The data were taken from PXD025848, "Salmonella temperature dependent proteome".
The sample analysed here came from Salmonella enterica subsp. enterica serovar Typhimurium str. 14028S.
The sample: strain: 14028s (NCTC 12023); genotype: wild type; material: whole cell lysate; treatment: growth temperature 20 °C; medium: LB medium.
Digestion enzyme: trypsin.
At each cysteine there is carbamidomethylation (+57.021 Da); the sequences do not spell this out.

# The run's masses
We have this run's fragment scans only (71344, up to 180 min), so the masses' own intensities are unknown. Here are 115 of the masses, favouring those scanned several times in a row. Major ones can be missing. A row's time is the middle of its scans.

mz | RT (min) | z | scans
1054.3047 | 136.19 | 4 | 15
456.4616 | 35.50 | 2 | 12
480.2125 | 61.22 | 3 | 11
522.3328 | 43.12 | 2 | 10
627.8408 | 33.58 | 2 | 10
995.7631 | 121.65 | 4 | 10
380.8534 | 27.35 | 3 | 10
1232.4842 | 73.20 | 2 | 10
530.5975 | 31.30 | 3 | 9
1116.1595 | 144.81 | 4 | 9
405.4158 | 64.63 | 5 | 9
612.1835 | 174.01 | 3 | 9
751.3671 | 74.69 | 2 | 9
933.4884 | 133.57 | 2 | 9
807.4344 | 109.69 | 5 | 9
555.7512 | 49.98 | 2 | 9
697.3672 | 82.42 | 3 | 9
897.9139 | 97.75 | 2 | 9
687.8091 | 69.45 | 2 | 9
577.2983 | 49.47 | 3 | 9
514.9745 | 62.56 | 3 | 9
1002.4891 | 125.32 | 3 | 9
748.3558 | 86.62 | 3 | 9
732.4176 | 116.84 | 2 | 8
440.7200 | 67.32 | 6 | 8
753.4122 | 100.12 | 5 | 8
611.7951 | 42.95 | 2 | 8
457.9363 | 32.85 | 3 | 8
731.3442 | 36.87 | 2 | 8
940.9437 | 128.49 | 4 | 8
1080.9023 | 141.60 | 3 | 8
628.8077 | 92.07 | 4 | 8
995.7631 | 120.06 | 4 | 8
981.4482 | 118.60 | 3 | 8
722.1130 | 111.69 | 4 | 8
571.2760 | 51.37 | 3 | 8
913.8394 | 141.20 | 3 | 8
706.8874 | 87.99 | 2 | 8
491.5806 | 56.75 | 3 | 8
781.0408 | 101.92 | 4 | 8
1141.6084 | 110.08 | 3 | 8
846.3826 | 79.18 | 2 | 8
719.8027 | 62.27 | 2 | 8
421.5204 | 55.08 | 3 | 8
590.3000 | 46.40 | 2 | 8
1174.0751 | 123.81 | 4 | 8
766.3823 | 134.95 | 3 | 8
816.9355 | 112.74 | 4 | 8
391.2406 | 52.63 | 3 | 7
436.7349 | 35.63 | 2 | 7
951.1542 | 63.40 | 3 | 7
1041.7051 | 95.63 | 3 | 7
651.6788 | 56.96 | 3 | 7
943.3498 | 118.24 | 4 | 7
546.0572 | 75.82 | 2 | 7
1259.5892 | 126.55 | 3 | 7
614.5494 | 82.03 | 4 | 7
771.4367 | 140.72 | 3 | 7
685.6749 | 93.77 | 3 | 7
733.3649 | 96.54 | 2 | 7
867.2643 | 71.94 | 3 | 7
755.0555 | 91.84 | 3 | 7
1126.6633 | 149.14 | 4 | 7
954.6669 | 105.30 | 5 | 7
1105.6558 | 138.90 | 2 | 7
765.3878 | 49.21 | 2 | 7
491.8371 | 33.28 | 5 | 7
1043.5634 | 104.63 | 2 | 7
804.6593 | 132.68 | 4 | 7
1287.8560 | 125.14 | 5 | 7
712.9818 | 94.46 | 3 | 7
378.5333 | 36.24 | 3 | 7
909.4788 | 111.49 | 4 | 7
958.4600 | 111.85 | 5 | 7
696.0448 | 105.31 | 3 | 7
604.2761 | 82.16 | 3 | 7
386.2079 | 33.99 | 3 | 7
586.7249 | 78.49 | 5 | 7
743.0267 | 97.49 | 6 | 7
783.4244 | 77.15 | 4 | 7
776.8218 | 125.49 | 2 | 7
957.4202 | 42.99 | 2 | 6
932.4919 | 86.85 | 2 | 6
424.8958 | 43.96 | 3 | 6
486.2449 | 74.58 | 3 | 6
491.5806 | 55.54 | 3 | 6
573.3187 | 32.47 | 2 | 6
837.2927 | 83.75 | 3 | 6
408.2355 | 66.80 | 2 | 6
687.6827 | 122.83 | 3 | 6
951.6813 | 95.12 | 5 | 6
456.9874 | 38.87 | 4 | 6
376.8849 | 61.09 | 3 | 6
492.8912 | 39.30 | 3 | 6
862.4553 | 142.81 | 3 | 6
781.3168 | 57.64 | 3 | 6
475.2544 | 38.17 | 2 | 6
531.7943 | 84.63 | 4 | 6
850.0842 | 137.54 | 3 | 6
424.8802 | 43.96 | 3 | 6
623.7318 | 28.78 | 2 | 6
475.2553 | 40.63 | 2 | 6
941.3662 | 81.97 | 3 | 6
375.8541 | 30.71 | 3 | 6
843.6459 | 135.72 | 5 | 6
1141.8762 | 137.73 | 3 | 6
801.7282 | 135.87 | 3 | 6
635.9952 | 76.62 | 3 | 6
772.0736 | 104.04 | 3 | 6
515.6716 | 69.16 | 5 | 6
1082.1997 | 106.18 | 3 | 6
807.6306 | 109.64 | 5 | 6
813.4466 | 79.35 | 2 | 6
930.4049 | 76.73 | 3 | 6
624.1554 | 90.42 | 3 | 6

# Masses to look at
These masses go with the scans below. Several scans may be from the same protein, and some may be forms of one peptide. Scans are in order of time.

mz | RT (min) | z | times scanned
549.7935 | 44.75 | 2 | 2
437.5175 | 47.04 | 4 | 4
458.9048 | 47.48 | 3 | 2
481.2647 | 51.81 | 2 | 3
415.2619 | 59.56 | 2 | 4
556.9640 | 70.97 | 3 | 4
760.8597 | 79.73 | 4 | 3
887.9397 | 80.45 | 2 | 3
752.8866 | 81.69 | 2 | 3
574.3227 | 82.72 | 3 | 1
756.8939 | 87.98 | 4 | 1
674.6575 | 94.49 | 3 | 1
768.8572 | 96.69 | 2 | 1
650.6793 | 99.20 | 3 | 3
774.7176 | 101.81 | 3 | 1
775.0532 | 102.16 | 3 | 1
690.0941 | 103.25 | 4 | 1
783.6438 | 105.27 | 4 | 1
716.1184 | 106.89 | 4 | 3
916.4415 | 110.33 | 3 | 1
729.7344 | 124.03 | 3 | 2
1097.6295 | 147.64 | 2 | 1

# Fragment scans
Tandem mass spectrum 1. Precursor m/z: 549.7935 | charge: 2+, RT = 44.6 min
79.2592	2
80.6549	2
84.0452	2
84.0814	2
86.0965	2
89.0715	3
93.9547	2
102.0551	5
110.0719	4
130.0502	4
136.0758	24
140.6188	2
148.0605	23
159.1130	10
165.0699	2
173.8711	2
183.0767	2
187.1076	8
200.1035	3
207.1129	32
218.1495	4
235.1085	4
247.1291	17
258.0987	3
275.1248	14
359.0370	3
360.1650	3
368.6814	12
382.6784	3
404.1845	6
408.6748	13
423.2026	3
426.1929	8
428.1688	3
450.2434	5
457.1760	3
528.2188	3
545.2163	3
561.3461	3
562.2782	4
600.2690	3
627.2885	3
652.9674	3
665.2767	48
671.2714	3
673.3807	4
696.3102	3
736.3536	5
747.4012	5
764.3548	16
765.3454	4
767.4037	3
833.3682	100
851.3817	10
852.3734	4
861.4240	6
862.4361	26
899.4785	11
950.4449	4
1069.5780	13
Candidate: AQPELAEAAAK (confidence 0.90)
Fragment annotation:
79.2592	2	unassigned
80.6549	2	unassigned
84.0452	2	imm. E-H2O
84.0814	2	imm. K-NH3
86.0965	2	imm. L/I
89.0715	3	unassigned
93.9547	2	unassigned
102.0551	5	imm. E
110.0719	4	unassigned
130.0502	4	unassigned
136.0758	24	unassigned
140.6188	2	unassigned
148.0605	23	unassigned
159.1130	10	unassigned
165.0699	2	unassigned
173.8711	2	unassigned
183.0767	2	b2-NH3+
187.1076	8	unassigned
200.1035	3	b2+
207.1129	32	unassigned
218.1495	4	y2+
235.1085	4	unassigned
247.1291	17	unassigned
258.0987	3	unassigned
275.1248	14	unassigned
359.0370	3	unassigned
360.1650	3	unassigned
368.6814	12	unassigned
382.6784	3	unassigned
404.1845	6	unassigned
408.6748	13	unassigned
423.2026	3	unassigned
426.1929	8	b4+
428.1688	3	unassigned
450.2434	5	y9++
457.1760	3	unassigned
528.2188	3	unassigned
545.2163	3	unassigned
561.3461	3	unassigned
562.2782	4	unassigned
600.2690	3	unassigned
627.2885	3	unassigned
652.9674	3	unassigned
665.2767	48	unassigned
671.2714	3	unassigned
673.3807	4	y7+
696.3102	3	unassigned
736.3536	5	unassigned
747.4012	5	unassigned
764.3548	16	unassigned
765.3454	4	unassigned
767.4037	3	unassigned
833.3682	100	unassigned
851.3817	10	unassigned
852.3734	4	unassigned
861.4240	6	unassigned
862.4361	26	unassigned
899.4785	11	y9+
950.4449	4	unassigned
1069.5780	13	unassigned

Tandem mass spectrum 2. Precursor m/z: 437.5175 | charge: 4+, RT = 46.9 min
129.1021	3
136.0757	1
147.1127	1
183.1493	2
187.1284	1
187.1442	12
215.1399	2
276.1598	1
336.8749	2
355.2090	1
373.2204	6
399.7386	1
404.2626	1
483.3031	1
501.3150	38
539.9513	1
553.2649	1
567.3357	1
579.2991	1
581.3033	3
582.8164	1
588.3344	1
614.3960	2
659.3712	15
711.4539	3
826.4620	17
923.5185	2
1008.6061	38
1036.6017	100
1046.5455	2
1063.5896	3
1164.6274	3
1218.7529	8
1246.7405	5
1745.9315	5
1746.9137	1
Candidate: unknown

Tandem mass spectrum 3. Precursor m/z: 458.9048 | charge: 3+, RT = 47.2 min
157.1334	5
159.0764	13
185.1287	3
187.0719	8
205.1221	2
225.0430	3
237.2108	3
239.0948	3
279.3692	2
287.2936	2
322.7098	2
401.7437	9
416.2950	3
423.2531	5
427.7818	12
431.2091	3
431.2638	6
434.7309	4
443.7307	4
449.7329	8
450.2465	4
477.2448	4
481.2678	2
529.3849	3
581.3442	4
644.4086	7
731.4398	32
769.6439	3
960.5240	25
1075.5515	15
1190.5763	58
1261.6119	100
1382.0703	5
Candidate: LADDDRVLTSGGR (confidence 0.99)
Fragment annotation:
157.1334	5	a2+
159.0764	13	internal AD-CO
185.1287	3	b2+
187.0719	8	internal AD
205.1221	2	unassigned
225.0430	3	unassigned
237.2108	3	unassigned
239.0948	3	unassigned
279.3692	2	unassigned
287.2936	2	unassigned
322.7098	2	unassigned
401.7437	9	unassigned
416.2950	3	unassigned
423.2531	5	y8++
427.7818	12	unassigned
431.2091	3	unassigned
431.2638	6	unassigned
434.7309	4	unassigned
443.7307	4	unassigned
449.7329	8	b8++
450.2465	4	unassigned
477.2448	4	y5+
481.2678	2	unassigned
529.3849	3	unassigned
581.3442	4	unassigned
644.4086	7	unassigned
731.4398	32	unassigned
769.6439	3	unassigned
960.5240	25	y9+
1075.5515	15	y10+
1190.5763	58	y11+
1261.6119	100	y12+
1382.0703	5	unassigned

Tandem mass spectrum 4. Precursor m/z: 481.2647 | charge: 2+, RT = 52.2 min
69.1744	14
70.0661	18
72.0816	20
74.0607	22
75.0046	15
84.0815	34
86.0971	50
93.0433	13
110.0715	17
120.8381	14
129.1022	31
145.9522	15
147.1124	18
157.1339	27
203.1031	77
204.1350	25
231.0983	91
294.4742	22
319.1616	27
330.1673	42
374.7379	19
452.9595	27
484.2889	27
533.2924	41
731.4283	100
Candidate: TEVVTIDGK (confidence 0.99)
Fragment annotation:
69.1744	14	unassigned
70.0661	18	unassigned
72.0816	20	imm. V
74.0607	22	a1+
75.0046	15	unassigned
84.0815	34	imm. K-NH3
86.0971	50	imm. L/I
93.0433	13	unassigned
110.0715	17	unassigned
120.8381	14	unassigned
129.1022	31	y1-H2O+
145.9522	15	unassigned
147.1124	18	y1+
157.1339	27	unassigned
203.1031	77	a2+
204.1350	25	y2+
231.0983	91	b2+
294.4742	22	unassigned
319.1616	27	y3+
330.1673	42	b3+
374.7379	19	unassigned
452.9595	27	unassigned
484.2889	27	unassigned
533.2924	41	y5+
731.4283	100	y7+

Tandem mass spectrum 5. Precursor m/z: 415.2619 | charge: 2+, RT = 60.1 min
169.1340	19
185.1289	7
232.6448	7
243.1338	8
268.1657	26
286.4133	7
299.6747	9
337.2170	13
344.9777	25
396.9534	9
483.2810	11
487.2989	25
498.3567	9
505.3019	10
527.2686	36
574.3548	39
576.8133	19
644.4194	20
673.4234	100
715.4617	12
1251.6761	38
Candidate: no peptide assigned

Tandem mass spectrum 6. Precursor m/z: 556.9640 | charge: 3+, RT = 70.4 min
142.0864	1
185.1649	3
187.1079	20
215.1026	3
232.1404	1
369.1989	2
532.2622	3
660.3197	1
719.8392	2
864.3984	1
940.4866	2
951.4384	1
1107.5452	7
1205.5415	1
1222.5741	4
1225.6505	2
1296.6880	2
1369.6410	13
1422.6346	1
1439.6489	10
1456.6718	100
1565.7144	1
Candidate: VLCATALGHTVAEAQK (confidence 0.60); anything else (confidence 0.40)
Fragment annotation:
142.0864	1	unassigned
185.1649	3	a2+
187.1079	20	unassigned
215.1026	3	unassigned
232.1404	1	unassigned
369.1989	2	unassigned
532.2622	3	unassigned
660.3197	1	unassigned
719.8392	2	unassigned
864.3984	1	unassigned
940.4866	2	y9+
951.4384	1	unassigned
1107.5452	7	unassigned
1205.5415	1	unassigned
1222.5741	4	unassigned
1225.6505	2	y12+
1296.6880	2	y13+
1369.6410	13	unassigned
1422.6346	1	unassigned
1439.6489	10	unassigned
1456.6718	100	unassigned
1565.7144	1	unassigned
Another precursor seems to contribute: DVSFDRSGFQYHGR, charge 3, m/z 557.59; its peaks: b2+ 215.1026, y2+ 232.1404, y3+ 369.1989, y4+ 532.2622, y5+ 660.3197, y8+ 951.4384, y9+ 1107.5452, y10+ 1222.5741, y11+ 1369.6410, y12+ 1456.6718

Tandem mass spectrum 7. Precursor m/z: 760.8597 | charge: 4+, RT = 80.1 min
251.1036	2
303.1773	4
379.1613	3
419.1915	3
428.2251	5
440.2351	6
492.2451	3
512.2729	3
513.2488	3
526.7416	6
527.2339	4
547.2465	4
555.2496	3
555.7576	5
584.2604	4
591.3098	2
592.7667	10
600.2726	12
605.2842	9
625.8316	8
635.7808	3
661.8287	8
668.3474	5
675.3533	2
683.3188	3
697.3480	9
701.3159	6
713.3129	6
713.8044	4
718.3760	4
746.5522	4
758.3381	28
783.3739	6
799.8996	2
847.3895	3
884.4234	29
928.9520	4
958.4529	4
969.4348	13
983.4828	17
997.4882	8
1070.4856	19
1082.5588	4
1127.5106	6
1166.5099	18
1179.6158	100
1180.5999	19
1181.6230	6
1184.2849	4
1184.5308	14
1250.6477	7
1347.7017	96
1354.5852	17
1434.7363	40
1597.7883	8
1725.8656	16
Candidate: RVGN[Deamidated]GDTGPNTGGMGAYSPAPVVTDEVHQR (confidence 0.95)
Fragment annotation:
251.1036	2	internal YS
303.1773	4	y2+
379.1613	3	internal GAYS
419.1915	3	b9-H2O++
428.2251	5	b4+
440.2351	6	y3+
492.2451	3	y8++
512.2729	3	internal PVVTD
513.2488	3	unassigned
526.7416	6	b11-H2O++
527.2339	4	b11-NH3++
547.2465	4	unassigned
555.2496	3	b12-H2O++
555.7576	5	unassigned
584.2604	4	b13-NH3++
591.3098	2	unassigned
592.7667	10	b13++
600.2726	12	b6+
605.2842	9	unassigned
625.8316	8	y11++
635.7808	3	unassigned
661.8287	8	unassigned
668.3474	5	y5+
675.3533	2	unassigned
683.3188	3	b7-H2O+
697.3480	9	unassigned
701.3159	6	b7+
713.3129	6	b16-H2O++
713.8044	4	b16-NH3++
718.3760	4	unassigned
746.5522	4	unassigned
758.3381	28	b8+
783.3739	6	y6+
799.8996	2	unassigned
847.3895	3	unassigned
884.4234	29	y7+
928.9520	4	y17++
958.4529	4	unassigned
969.4348	13	b10+
983.4828	17	y8+
997.4882	8	unassigned
1070.4856	19	b11+
1082.5588	4	y9+
1127.5106	6	b12+
1166.5099	18	b13-H2O+
1179.6158	100	y10+
1180.5999	19	unassigned
1181.6230	6	unassigned
1184.2849	4	unassigned
1184.5308	14	b13+
1250.6477	7	y11+
1347.7017	96	y12+
1354.5852	17	b15-H2O+
1434.7363	40	y13+
1597.7883	8	y14+
1725.8656	16	y16+

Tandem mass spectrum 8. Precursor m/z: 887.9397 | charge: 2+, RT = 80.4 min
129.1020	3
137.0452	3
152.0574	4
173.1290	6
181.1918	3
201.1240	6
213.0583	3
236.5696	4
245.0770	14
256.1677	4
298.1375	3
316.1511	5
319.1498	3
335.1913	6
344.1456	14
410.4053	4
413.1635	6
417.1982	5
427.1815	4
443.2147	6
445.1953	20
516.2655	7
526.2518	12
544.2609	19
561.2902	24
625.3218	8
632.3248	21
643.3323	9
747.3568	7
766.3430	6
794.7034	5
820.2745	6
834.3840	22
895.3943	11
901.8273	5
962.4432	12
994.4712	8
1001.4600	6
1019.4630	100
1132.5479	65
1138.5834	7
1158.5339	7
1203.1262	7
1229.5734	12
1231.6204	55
Candidate: SIDEVVIGQSDAPESTK (confidence 0.99)
Fragment annotation:
129.1020	3	y1-H2O+
137.0452	3	unassigned
152.0574	4	unassigned
173.1290	6	a2+
181.1918	3	unassigned
201.1240	6	b2+
213.0583	3	unassigned
236.5696	4	unassigned
245.0770	14	internal DE
256.1677	4	unassigned
298.1375	3	b3-H2O+
316.1511	5	b3+
319.1498	3	unassigned
335.1913	6	y3+
344.1456	14	internal DEV
410.4053	4	unassigned
413.1635	6	unassigned
417.1982	5	a4+
427.1815	4	b4-H2O+
443.2147	6	internal DEVV
445.1953	20	b4+
516.2655	7	a5+
526.2518	12	b5-H2O+
544.2609	19	b5+
561.2902	24	y5+
625.3218	8	b6-H2O+
632.3248	21	y6+
643.3323	9	b6+
747.3568	7	y7+
766.3430	6	unassigned
794.7034	5	unassigned
820.2745	6	unassigned
834.3840	22	y8+
895.3943	11	unassigned
901.8273	5	unassigned
962.4432	12	y9+
994.4712	8	unassigned
1001.4600	6	y10-H2O+
1019.4630	100	y10+
1132.5479	65	y11+
1138.5834	7	unassigned
1158.5339	7	unassigned
1203.1262	7	unassigned
1229.5734	12	unassigned
1231.6204	55	y12+

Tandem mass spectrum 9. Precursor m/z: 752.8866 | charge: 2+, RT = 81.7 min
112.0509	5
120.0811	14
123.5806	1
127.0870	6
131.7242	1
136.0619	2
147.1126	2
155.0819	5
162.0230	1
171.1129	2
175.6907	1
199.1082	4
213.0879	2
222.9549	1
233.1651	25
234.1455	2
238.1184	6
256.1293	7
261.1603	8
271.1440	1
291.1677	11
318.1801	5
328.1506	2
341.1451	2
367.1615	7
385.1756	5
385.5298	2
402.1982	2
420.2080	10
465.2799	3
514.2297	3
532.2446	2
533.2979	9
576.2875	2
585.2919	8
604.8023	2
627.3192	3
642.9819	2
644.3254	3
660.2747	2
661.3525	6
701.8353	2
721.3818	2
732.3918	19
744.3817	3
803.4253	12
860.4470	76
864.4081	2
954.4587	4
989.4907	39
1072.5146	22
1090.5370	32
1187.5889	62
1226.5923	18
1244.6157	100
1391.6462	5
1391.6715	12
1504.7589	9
Candidate: IFGPTEGAAQLEGSK (confidence 0.99)
Fragment annotation:
112.0509	5	unassigned
120.0811	14	imm. F
123.5806	1	unassigned
127.0870	6	internal GP-CO
131.7242	1	unassigned
136.0619	2	unassigned
147.1126	2	y1+
155.0819	5	internal GP
162.0230	1	unassigned
171.1129	2	internal PT-CO
175.6907	1	unassigned
199.1082	4	internal PT
213.0879	2	unassigned
222.9549	1	unassigned
233.1651	25	a2+
234.1455	2	y2+
238.1184	6	internal GPT-H2O
256.1293	7	internal GPT
261.1603	8	b2+
271.1440	1	unassigned
291.1677	11	y3+
318.1801	5	b3+
328.1506	2	internal PTE
341.1451	2	unassigned
367.1615	7	unassigned
385.1756	5	unassigned
385.5298	2	unassigned
402.1982	2	y4-H2O+
420.2080	10	y4+
465.2799	3	unassigned
514.2297	3	unassigned
532.2446	2	unassigned
533.2979	9	y5+
576.2875	2	unassigned
585.2919	8	y12-H2O++
604.8023	2	unassigned
627.3192	3	b6-H2O+
642.9819	2	unassigned
644.3254	3	y6-NH3+
660.2747	2	unassigned
661.3525	6	y6+
701.8353	2	unassigned
721.3818	2	unassigned
732.3918	19	y7+
744.3817	3	parent-NH3++
803.4253	12	y8+
860.4470	76	y9+
864.4081	2	unassigned
954.4587	4	b10-H2O+
989.4907	39	y10+
1072.5146	22	y11-H2O+
1090.5370	32	y11+
1187.5889	62	y12+
1226.5923	18	y13-H2O+
1244.6157	100	y13+
1391.6462	5	unassigned
1391.6715	12	y14+
1504.7589	9	parent+

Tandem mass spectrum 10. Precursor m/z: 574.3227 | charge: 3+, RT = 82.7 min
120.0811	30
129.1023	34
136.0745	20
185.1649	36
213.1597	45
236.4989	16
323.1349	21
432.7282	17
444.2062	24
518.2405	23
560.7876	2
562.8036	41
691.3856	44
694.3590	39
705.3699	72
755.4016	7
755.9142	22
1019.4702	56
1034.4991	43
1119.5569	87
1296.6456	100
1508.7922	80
Candidate: VLVIGN[Deamidated]GGREHALAWK (confidence 0.90)
Fragment annotation:
120.0811	30	unassigned
129.1023	34	y1-H2O+
136.0745	20	unassigned
185.1649	36	a2+
213.1597	45	b2+
236.4989	16	unassigned
323.1349	21	unassigned
432.7282	17	unassigned
444.2062	24	unassigned
518.2405	23	unassigned
560.7876	2	unassigned
562.8036	41	y10++
691.3856	44	unassigned
694.3590	39	unassigned
705.3699	72	y13++
755.4016	7	unassigned
755.9142	22	unassigned
1019.4702	56	unassigned
1034.4991	43	unassigned
1119.5569	87	unassigned
1296.6456	100	y12+
1508.7922	80	y14+

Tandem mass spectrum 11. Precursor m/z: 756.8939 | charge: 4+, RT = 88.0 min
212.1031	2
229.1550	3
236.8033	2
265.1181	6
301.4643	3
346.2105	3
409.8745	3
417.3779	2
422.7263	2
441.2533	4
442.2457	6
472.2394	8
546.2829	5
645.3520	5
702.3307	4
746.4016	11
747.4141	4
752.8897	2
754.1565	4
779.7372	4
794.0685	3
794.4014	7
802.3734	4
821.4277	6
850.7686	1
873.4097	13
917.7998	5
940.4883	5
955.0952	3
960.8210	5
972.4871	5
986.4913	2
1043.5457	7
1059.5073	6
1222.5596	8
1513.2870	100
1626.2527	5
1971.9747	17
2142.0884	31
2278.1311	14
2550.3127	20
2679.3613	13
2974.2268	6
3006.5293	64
Candidate: LADDDRVLTSGGRVLCATALGHTVAEAQK (confidence 0.90)
Fragment annotation:
212.1031	2	unassigned
229.1550	3	unassigned
236.8033	2	unassigned
265.1181	6	unassigned
301.4643	3	unassigned
346.2105	3	y3+
409.8745	3	unassigned
417.3779	2	unassigned
422.7263	2	unassigned
441.2533	4	unassigned
442.2457	6	unassigned
472.2394	8	unassigned
546.2829	5	y5+
645.3520	5	y6+
702.3307	4	unassigned
746.4016	11	y7+
747.4141	4	unassigned
752.8897	2	unassigned
754.1565	4	unassigned
779.7372	4	unassigned
794.0685	3	b23+++
794.4014	7	b23+++ M+1
802.3734	4	unassigned
821.4277	6	unassigned
850.7686	1	b25+++
873.4097	13	unassigned
917.7998	5	unassigned
940.4883	5	y9+
955.0952	3	unassigned
960.8210	5	unassigned
972.4871	5	unassigned
986.4913	2	b19++
1043.5457	7	unassigned
1059.5073	6	unassigned
1222.5596	8	unassigned
1513.2870	100	unassigned
1626.2527	5	unassigned
1971.9747	17	b19+
2142.0884	31	b21+
2278.1311	14	unassigned
2550.3127	20	b25+
2679.3613	13	b26+
2974.2268	6	unassigned
3006.5293	64	unassigned

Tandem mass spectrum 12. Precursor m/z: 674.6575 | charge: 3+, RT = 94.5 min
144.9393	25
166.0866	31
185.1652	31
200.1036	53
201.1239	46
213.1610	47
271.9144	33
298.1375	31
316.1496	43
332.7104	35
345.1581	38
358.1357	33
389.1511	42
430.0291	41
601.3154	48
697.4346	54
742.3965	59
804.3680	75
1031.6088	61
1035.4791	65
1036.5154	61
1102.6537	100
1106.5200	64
Candidate: SDLVDLCLAACDGKLDEK (confidence 0.60); anything else (confidence 0.40)
Fragment annotation:
144.9393	25	unassigned
166.0866	31	unassigned
185.1652	31	unassigned
200.1036	53	unassigned
201.1239	46	unassigned
213.1610	47	unassigned
271.9144	33	unassigned
298.1375	31	b3-H2O+
316.1496	43	b3+
332.7104	35	unassigned
345.1581	38	internal CLA
358.1357	33	unassigned
389.1511	42	internal DLC
430.0291	41	unassigned
601.3154	48	unassigned
697.4346	54	unassigned
742.3965	59	unassigned
804.3680	75	y14++
1031.6088	61	unassigned
1035.4791	65	y9+
1036.5154	61	unassigned
1102.6537	100	unassigned
1106.5200	64	y10+

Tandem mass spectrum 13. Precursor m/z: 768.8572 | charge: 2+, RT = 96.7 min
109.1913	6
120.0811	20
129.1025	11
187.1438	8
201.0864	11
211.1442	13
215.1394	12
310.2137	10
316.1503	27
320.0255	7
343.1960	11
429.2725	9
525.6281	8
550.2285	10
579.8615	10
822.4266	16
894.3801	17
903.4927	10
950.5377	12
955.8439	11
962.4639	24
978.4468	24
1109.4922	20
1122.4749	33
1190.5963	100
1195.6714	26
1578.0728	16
Candidate: SDLVDLCLAACDGK (confidence 0.90)
Fragment annotation:
109.1913	6	unassigned
120.0811	20	unassigned
129.1025	11	y1-H2O+
187.1438	8	unassigned
201.0864	11	unassigned
211.1442	13	unassigned
215.1394	12	unassigned
310.2137	10	unassigned
316.1503	27	b3+
320.0255	7	unassigned
343.1960	11	unassigned
429.2725	9	unassigned
525.6281	8	unassigned
550.2285	10	y5+
579.8615	10	unassigned
822.4266	16	unassigned
894.3801	17	y8+
903.4927	10	unassigned
950.5377	12	unassigned
955.8439	11	unassigned
962.4639	24	unassigned
978.4468	24	unassigned
1109.4922	20	unassigned
1122.4749	33	y10+
1190.5963	100	unassigned
1195.6714	26	unassigned
1578.0728	16	unassigned

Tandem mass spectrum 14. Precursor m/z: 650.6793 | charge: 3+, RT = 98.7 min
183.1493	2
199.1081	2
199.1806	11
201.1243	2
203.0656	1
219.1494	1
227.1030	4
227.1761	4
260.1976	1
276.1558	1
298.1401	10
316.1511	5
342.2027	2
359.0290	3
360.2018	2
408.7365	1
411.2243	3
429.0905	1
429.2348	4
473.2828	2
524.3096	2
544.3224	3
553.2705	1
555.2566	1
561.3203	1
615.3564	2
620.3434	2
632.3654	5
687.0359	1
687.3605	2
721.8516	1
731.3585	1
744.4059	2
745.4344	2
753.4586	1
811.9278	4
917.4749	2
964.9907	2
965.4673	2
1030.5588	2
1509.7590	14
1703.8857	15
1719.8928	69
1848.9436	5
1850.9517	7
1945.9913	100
Candidate: VFATRAEAEETLAALTEK (confidence 0.90)
Fragment annotation:
183.1493	2	unassigned
199.1081	2	unassigned
199.1806	11	unassigned
201.1243	2	unassigned
203.0656	1	unassigned
219.1494	1	a2+
227.1030	4	unassigned
227.1761	4	unassigned
260.1976	1	unassigned
276.1558	1	y2+
298.1401	10	unassigned
316.1511	5	unassigned
342.2027	2	unassigned
359.0290	3	unassigned
360.2018	2	unassigned
408.7365	1	unassigned
411.2243	3	unassigned
429.0905	1	unassigned
429.2348	4	unassigned
473.2828	2	unassigned
524.3096	2	unassigned
544.3224	3	unassigned
553.2705	1	unassigned
555.2566	1	unassigned
561.3203	1	y5+
615.3564	2	unassigned
620.3434	2	unassigned
632.3654	5	y6+
687.0359	1	unassigned
687.3605	2	unassigned
721.8516	1	unassigned
731.3585	1	unassigned
744.4059	2	unassigned
745.4344	2	y7+
753.4586	1	unassigned
811.9278	4	unassigned
917.4749	2	y17-NH3++
964.9907	2	unassigned
965.4673	2	unassigned
1030.5588	2	unassigned
1509.7590	14	unassigned
1703.8857	15	y16+
1719.8928	69	unassigned
1848.9436	5	unassigned
1850.9517	7	y17+
1945.9913	100	unassigned
Another precursor seems to contribute: LIDSIIPEPLGGAHRNPEAMAASLK, charge 4, m/z 650.85; its peaks: b2+ 227.1761, y2+ 260.1976, b3+ 342.2027, b4+ 429.2348, y6+ 620.3434, y15+ 1509.7590, y17+ 1719.8928, y18+ 1848.9436, y19+ 1945.9913

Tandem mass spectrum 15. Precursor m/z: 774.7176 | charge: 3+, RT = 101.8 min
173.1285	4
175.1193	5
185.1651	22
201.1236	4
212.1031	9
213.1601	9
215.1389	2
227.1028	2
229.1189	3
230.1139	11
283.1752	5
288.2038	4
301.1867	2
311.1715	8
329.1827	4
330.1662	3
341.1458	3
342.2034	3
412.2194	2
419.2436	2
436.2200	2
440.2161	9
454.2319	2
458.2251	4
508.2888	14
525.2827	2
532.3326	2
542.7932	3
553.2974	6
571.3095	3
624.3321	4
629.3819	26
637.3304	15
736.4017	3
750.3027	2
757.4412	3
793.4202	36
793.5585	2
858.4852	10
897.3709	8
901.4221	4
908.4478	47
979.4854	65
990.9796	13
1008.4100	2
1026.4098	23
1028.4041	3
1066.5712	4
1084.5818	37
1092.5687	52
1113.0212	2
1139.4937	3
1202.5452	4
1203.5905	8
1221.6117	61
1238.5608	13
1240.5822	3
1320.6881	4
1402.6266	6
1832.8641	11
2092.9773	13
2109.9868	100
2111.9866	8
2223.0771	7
Candidate: VIEFNCRFGDPETQPIMLR (confidence 0.99)
Fragment annotation:
173.1285	4	unassigned
175.1193	5	y1+
185.1651	22	a2+
201.1236	4	unassigned
212.1031	9	unassigned
213.1601	9	b2+
215.1389	2	unassigned
227.1028	2	internal PE
229.1189	3	unassigned
230.1139	11	unassigned
283.1752	5	unassigned
288.2038	4	y2+
301.1867	2	unassigned
311.1715	8	unassigned
329.1827	4	unassigned
330.1662	3	unassigned
341.1458	3	unassigned
342.2034	3	b3+
412.2194	2	unassigned
419.2436	2	y3+
436.2200	2	unassigned
440.2161	9	unassigned
454.2319	2	unassigned
458.2251	4	unassigned
508.2888	14	unassigned
525.2827	2	unassigned
532.3326	2	y4+
542.7932	3	y9++
553.2974	6	unassigned
571.3095	3	unassigned
624.3321	4	unassigned
629.3819	26	y5+
637.3304	15	unassigned
736.4017	3	unassigned
750.3027	2	unassigned
757.4412	3	y6+
793.4202	36	unassigned
793.5585	2	unassigned
858.4852	10	y7+
897.3709	8	unassigned
901.4221	4	unassigned
908.4478	47	y15-H2O++
979.4854	65	unassigned
990.9796	13	y16++
1008.4100	2	unassigned
1026.4098	23	unassigned
1028.4041	3	unassigned
1066.5712	4	y9-H2O+
1084.5818	37	y9+
1092.5687	52	unassigned
1113.0212	2	unassigned
1139.4937	3	unassigned
1202.5452	4	unassigned
1203.5905	8	unassigned
1221.6117	61	unassigned
1238.5608	13	b10+
1240.5822	3	unassigned
1320.6881	4	unassigned
1402.6266	6	unassigned
1832.8641	11	unassigned
2092.9773	13	y17-NH3+
2109.9868	100	y17+
2111.9866	8	unassigned
2223.0771	7	y18+
Another precursor seems to contribute: GATVELADGVEGYLR, charge 2, m/z 775.40; its peaks: b3+ 230.1139, b4+ 329.1827, b5+ 458.2251, y4+ 508.2888, b6+ 571.3095, y5+ 637.3304, y6+ 736.4017, y7+ 793.4202, y9+ 979.4854, y10+ 1092.5687, y11+ 1221.6117, y12+ 1320.6881

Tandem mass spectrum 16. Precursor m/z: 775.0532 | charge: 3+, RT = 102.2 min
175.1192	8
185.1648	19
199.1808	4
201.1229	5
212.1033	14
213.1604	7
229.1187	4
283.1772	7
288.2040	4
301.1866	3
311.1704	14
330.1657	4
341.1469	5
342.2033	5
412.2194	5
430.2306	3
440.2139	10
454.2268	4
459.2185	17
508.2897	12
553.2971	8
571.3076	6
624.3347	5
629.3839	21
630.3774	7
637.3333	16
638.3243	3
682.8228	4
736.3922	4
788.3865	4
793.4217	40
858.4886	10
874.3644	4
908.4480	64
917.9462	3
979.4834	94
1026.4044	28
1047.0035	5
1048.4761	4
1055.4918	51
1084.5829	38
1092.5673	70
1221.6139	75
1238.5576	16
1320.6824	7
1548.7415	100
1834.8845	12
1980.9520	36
Candidate: VIEFNCRFGDPETQPIMLR at M+1 (confidence 0.90)
Fragment annotation:
175.1192	8	y1+
185.1648	19	a2+
199.1808	4	unassigned
201.1229	5	unassigned
212.1033	14	unassigned
213.1604	7	b2+
229.1187	4	unassigned
283.1772	7	unassigned
288.2040	4	y2+
301.1866	3	unassigned
311.1704	14	unassigned
330.1657	4	unassigned
341.1469	5	unassigned
342.2033	5	b3+
412.2194	5	unassigned
430.2306	3	unassigned
440.2139	10	unassigned
454.2268	4	unassigned
459.2185	17	unassigned
508.2897	12	unassigned
553.2971	8	unassigned
571.3076	6	unassigned
624.3347	5	unassigned
629.3839	21	y5+
630.3774	7	unassigned
637.3333	16	unassigned
638.3243	3	unassigned
682.8228	4	unassigned
736.3922	4	unassigned
788.3865	4	unassigned
793.4217	40	unassigned
858.4886	10	y7+
874.3644	4	unassigned
908.4480	64	unassigned
917.9462	3	unassigned
979.4834	94	unassigned
1026.4044	28	unassigned
1047.0035	5	unassigned
1048.4761	4	unassigned
1055.4918	51	y17++
1084.5829	38	y9+
1092.5673	70	unassigned
1221.6139	75	unassigned
1238.5576	16	b10+
1320.6824	7	unassigned
1548.7415	100	unassigned
1834.8845	12	unassigned
1980.9520	36	y16+

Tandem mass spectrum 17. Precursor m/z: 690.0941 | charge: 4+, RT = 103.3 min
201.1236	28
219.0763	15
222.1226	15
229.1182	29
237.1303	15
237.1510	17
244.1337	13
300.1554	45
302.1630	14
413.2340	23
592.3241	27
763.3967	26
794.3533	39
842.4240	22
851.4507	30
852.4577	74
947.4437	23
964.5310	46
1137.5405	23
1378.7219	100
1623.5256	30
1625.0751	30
Candidate: TVNVVVTDMDGTFLDDAKQYDRVR (confidence 0.60); anything else (confidence 0.40)
Fragment annotation:
201.1236	28	b2+
219.0763	15	unassigned
222.1226	15	unassigned
229.1182	29	unassigned
237.1303	15	unassigned
237.1510	17	unassigned
244.1337	13	unassigned
300.1554	45	unassigned
302.1630	14	unassigned
413.2340	23	unassigned
592.3241	27	unassigned
763.3967	26	y12++
794.3533	39	unassigned
842.4240	22	y14++
851.4507	30	unassigned
852.4577	74	unassigned
947.4437	23	unassigned
964.5310	46	y7+
1137.5405	23	unassigned
1378.7219	100	y11+
1623.5256	30	unassigned
1625.0751	30	unassigned

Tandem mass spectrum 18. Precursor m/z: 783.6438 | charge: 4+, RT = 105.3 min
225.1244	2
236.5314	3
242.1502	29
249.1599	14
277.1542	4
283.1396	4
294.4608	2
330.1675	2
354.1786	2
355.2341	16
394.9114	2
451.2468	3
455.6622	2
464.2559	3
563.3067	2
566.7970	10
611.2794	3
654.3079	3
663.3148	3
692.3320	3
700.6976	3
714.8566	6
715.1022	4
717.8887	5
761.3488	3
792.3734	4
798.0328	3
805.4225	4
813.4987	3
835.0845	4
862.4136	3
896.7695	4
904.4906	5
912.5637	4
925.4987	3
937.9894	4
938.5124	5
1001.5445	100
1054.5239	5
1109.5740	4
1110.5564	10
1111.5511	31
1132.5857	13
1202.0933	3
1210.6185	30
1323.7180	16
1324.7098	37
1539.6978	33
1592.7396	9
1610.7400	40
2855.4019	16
Candidate: LYPANATTNSSHGVTSVDAIMPVLERMEK (confidence 0.90)
Fragment annotation:
225.1244	2	unassigned
236.5314	3	unassigned
242.1502	29	unassigned
249.1599	14	a2+
277.1542	4	b2+
283.1396	4	internal PAN
294.4608	2	unassigned
330.1675	2	unassigned
354.1786	2	internal PANA
355.2341	16	unassigned
394.9114	2	unassigned
451.2468	3	unassigned
455.6622	2	unassigned
464.2559	3	unassigned
563.3067	2	unassigned
566.7970	10	y9++
611.2794	3	unassigned
654.3079	3	unassigned
663.3148	3	unassigned
692.3320	3	unassigned
700.6976	3	unassigned
714.8566	6	unassigned
715.1022	4	unassigned
717.8887	5	unassigned
761.3488	3	unassigned
792.3734	4	b16-H2O++
798.0328	3	unassigned
805.4225	4	y6+
813.4987	3	unassigned
835.0845	4	unassigned
862.4136	3	unassigned
896.7695	4	unassigned
904.4906	5	y7+
912.5637	4	unassigned
925.4987	3	unassigned
937.9894	4	y17++
938.5124	5	unassigned
1001.5445	100	y8+
1054.5239	5	unassigned
1109.5740	4	unassigned
1110.5564	10	unassigned
1111.5511	31	unassigned
1132.5857	13	y9+
1202.0933	3	unassigned
1210.6185	30	unassigned
1323.7180	16	unassigned
1324.7098	37	unassigned
1539.6978	33	unassigned
1592.7396	9	unassigned
1610.7400	40	unassigned
2855.4019	16	y27+

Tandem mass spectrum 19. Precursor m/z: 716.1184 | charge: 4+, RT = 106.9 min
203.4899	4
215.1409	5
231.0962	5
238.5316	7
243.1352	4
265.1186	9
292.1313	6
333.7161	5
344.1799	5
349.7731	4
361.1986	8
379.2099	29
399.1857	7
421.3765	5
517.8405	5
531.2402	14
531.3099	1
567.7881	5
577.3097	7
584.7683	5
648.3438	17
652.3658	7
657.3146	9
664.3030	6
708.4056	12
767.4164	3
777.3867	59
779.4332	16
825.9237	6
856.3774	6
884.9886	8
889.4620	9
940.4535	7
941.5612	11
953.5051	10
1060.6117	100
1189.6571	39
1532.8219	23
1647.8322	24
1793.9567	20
Candidate: HQIPTAEYQNFTEIEPALAYLREK (confidence 0.90)
Fragment annotation:
203.4899	4	unassigned
215.1409	5	internal EI-CO
231.0962	5	internal TE
238.5316	7	unassigned
243.1352	4	internal EI
265.1186	9	unassigned
292.1313	6	internal YQ
333.7161	5	unassigned
344.1799	5	internal TEI
349.7731	4	unassigned
361.1986	8	b3-H2O+
379.2099	29	b3+
399.1857	7	internal PTAE
421.3765	5	unassigned
517.8405	5	unassigned
531.2402	14	unassigned
531.3099	1	unassigned
567.7881	5	unassigned
577.3097	7	b5+
584.7683	5	unassigned
648.3438	17	b6+
652.3658	7	unassigned
657.3146	9	unassigned
664.3030	6	unassigned
708.4056	12	y5+
767.4164	3	unassigned
777.3867	59	b7+
779.4332	16	y6+
825.9237	6	unassigned
856.3774	6	unassigned
884.9886	8	unassigned
889.4620	9	unassigned
940.4535	7	b8+
941.5612	11	unassigned
953.5051	10	unassigned
1060.6117	100	y9+
1189.6571	39	y10+
1532.8219	23	y13+
1647.8322	24	unassigned
1793.9567	20	y15+

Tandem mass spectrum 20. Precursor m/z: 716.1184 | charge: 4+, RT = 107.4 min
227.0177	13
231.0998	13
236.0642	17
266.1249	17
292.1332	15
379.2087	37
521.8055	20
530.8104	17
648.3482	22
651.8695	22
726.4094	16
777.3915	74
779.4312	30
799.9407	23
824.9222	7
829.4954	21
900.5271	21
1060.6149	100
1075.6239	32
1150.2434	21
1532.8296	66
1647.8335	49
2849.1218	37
The same precursor as scan 19. Shared peaks include that scan's b3+, b6+, b7+, y9+ and y13+.
Candidate: HQIPTAEYQNFTEIEPALAYLREK (confidence 0.90)
Fragment annotation:
227.0177	13	unassigned
231.0998	13	internal TE
236.0642	17	unassigned
266.1249	17	b2+
292.1332	15	unassigned
379.2087	37	b3+
521.8055	20	y9-H2O++
530.8104	17	y9++
648.3482	22	b6+
651.8695	22	y11++
726.4094	16	unassigned
777.3915	74	b7+
779.4312	30	unassigned
799.9407	23	unassigned
824.9222	7	unassigned
829.4954	21	unassigned
900.5271	21	unassigned
1060.6149	100	y9+
1075.6239	32	unassigned
1150.2434	21	unassigned
1532.8296	66	y13+
1647.8335	49	unassigned
2849.1218	37	unassigned

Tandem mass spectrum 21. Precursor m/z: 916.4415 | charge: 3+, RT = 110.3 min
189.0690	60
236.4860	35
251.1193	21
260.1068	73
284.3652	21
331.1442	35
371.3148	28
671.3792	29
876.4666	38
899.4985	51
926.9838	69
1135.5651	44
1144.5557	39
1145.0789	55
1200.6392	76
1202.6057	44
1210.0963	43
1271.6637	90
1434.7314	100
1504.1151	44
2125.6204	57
Candidate: GMAAEGNTYTGFLYAGLMIDKQGNPK (confidence 0.90)
Fragment annotation:
189.0690	60	b2+
236.4860	35	unassigned
251.1193	21	unassigned
260.1068	73	b3+
284.3652	21	unassigned
331.1442	35	b4+
371.3148	28	unassigned
671.3792	29	y6+
876.4666	38	y16++
899.4985	51	y8+
926.9838	69	y17++
1135.5651	44	y21-H2O++
1144.5557	39	y21++
1145.0789	55	unassigned
1200.6392	76	y11+
1202.6057	44	unassigned
1210.0963	43	unassigned
1271.6637	90	y12+
1434.7314	100	y13+
1504.1151	44	unassigned
2125.6204	57	unassigned

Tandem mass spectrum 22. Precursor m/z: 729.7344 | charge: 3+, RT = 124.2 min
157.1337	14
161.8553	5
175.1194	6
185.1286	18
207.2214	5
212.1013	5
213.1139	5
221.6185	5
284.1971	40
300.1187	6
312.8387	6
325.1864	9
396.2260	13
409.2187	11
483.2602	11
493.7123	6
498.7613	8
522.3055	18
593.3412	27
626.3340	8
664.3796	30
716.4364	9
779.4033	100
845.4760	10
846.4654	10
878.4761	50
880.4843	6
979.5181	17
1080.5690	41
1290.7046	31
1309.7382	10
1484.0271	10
Candidate: AIVMPNLASPITTVDAAIAYR (confidence 0.99)
Fragment annotation:
157.1337	14	a2+
161.8553	5	unassigned
175.1194	6	y1+
185.1286	18	b2+
207.2214	5	unassigned
212.1013	5	internal PN
213.1139	5	unassigned
221.6185	5	unassigned
284.1971	40	b3+
300.1187	6	unassigned
312.8387	6	unassigned
325.1864	9	internal PNL
396.2260	13	internal PNLA
409.2187	11	y3+
483.2602	11	internal PNLAS
493.7123	6	unassigned
498.7613	8	unassigned
522.3055	18	y4+
593.3412	27	y5+
626.3340	8	b6+
664.3796	30	y6+
716.4364	9	unassigned
779.4033	100	y7+
845.4760	10	unassigned
846.4654	10	unassigned
878.4761	50	y8+
880.4843	6	unassigned
979.5181	17	y9+
1080.5690	41	y10+
1290.7046	31	y12+
1309.7382	10	unassigned
1484.0271	10	unassigned

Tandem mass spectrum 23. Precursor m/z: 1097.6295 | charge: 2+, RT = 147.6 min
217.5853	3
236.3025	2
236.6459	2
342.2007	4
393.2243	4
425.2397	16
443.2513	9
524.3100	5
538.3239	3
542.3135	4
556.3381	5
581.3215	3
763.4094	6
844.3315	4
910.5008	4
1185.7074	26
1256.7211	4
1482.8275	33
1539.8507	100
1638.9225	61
Candidate: IDLTIVGPEAPLVIGVVDAFR (confidence 0.90)
Fragment annotation:
217.5853	3	unassigned
236.3025	2	unassigned
236.6459	2	unassigned
342.2007	4	b3+
393.2243	4	y3+
425.2397	16	b4-H2O+
443.2513	9	b4+
524.3100	5	unassigned
538.3239	3	b5-H2O+
542.3135	4	unassigned
556.3381	5	b5+
581.3215	3	unassigned
763.4094	6	y7+
844.3315	4	unassigned
910.5008	4	unassigned
1185.7074	26	y11+
1256.7211	4	y12+
1482.8275	33	y14+
1539.8507	100	y15+
1638.9225	61	y16+

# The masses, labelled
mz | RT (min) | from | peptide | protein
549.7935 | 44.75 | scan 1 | AQPELAEAAAK | fljB
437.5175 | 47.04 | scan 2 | unknown | -
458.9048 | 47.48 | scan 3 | LADDDRVLTSGGR | purD
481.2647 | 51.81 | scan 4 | TEVVTIDGK | fljB
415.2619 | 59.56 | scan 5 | unknown | -
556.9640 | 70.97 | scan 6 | VLCATALGHTVAEAQK (uncertain) | purD, if the peptide is right
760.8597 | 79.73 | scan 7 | RVGN[Deamidated]GDTGPNTGGMGAYSPAPVVTDEVHQR | purD
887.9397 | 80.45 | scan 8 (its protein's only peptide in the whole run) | SIDEVVIGQSDAPESTK | Cytoplasmic protein (A0A0F6B4M6) (rests on one peptide)
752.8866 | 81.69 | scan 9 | IFGPTEGAAQLEGSK | purD
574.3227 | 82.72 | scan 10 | VLVIGN[Deamidated]GGREHALAWK | purD
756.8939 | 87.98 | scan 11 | LADDDRVLTSGGRVLCATALGHTVAEAQK | purD
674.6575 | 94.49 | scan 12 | SDLVDLCLAACDGKLDEK (uncertain) | purD, if the peptide is right
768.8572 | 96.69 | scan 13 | SDLVDLCLAACDGK | purD
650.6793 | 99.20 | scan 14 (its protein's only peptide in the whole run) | VFATRAEAEETLAALTEK | yfcZ (rests on one peptide)
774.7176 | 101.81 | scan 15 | VIEFNCRFGDPETQPIMLR | purD
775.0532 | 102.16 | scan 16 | VIEFNCRFGDPETQPIMLR at M+1 | purD
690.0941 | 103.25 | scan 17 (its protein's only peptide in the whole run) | TVNVVVTDMDGTFLDDAKQYDRVR (uncertain) | ybiV(1), if the peptide is right (rests on one peptide)
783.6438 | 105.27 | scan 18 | LYPANATTNSSHGVTSVDAIMPVLERMEK | pyrC
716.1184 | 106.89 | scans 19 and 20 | HQIPTAEYQNFTEIEPALAYLREK | purD
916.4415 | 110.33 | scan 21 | GMAAEGNTYTGFLYAGLMIDKQGNPK | purD
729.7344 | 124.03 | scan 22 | AIVMPNLASPITTVDAAIAYR | pyrC
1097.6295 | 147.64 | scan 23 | IDLTIVGPEAPLVIGVVDAFR | purD

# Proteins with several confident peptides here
- Scans 1 and 4: 2 peptides of Phase 2 flagellin (fljB, P52616). These scans cover residues 382-390 and 404-414 of its 506 residues.
- Scans 3, 7, 9, 10, 11, 13, 15, 16, 19, 20, 21 and 23: 10 peptides of Phosphoribosylamine--glycine ligase (purD, P26977). These scans cover residues 3-18, 65-85, 91-105, 115-138, 217-246, 258-302, 305-318 and 371-399 of its 429 residues. Scans 6 and 12 may belong here too.
- Scans 18 and 22: 2 peptides of Dihydroorotase (pyrC, P06204). These scans cover residues 40-60 and 104-132 of its 348 residues.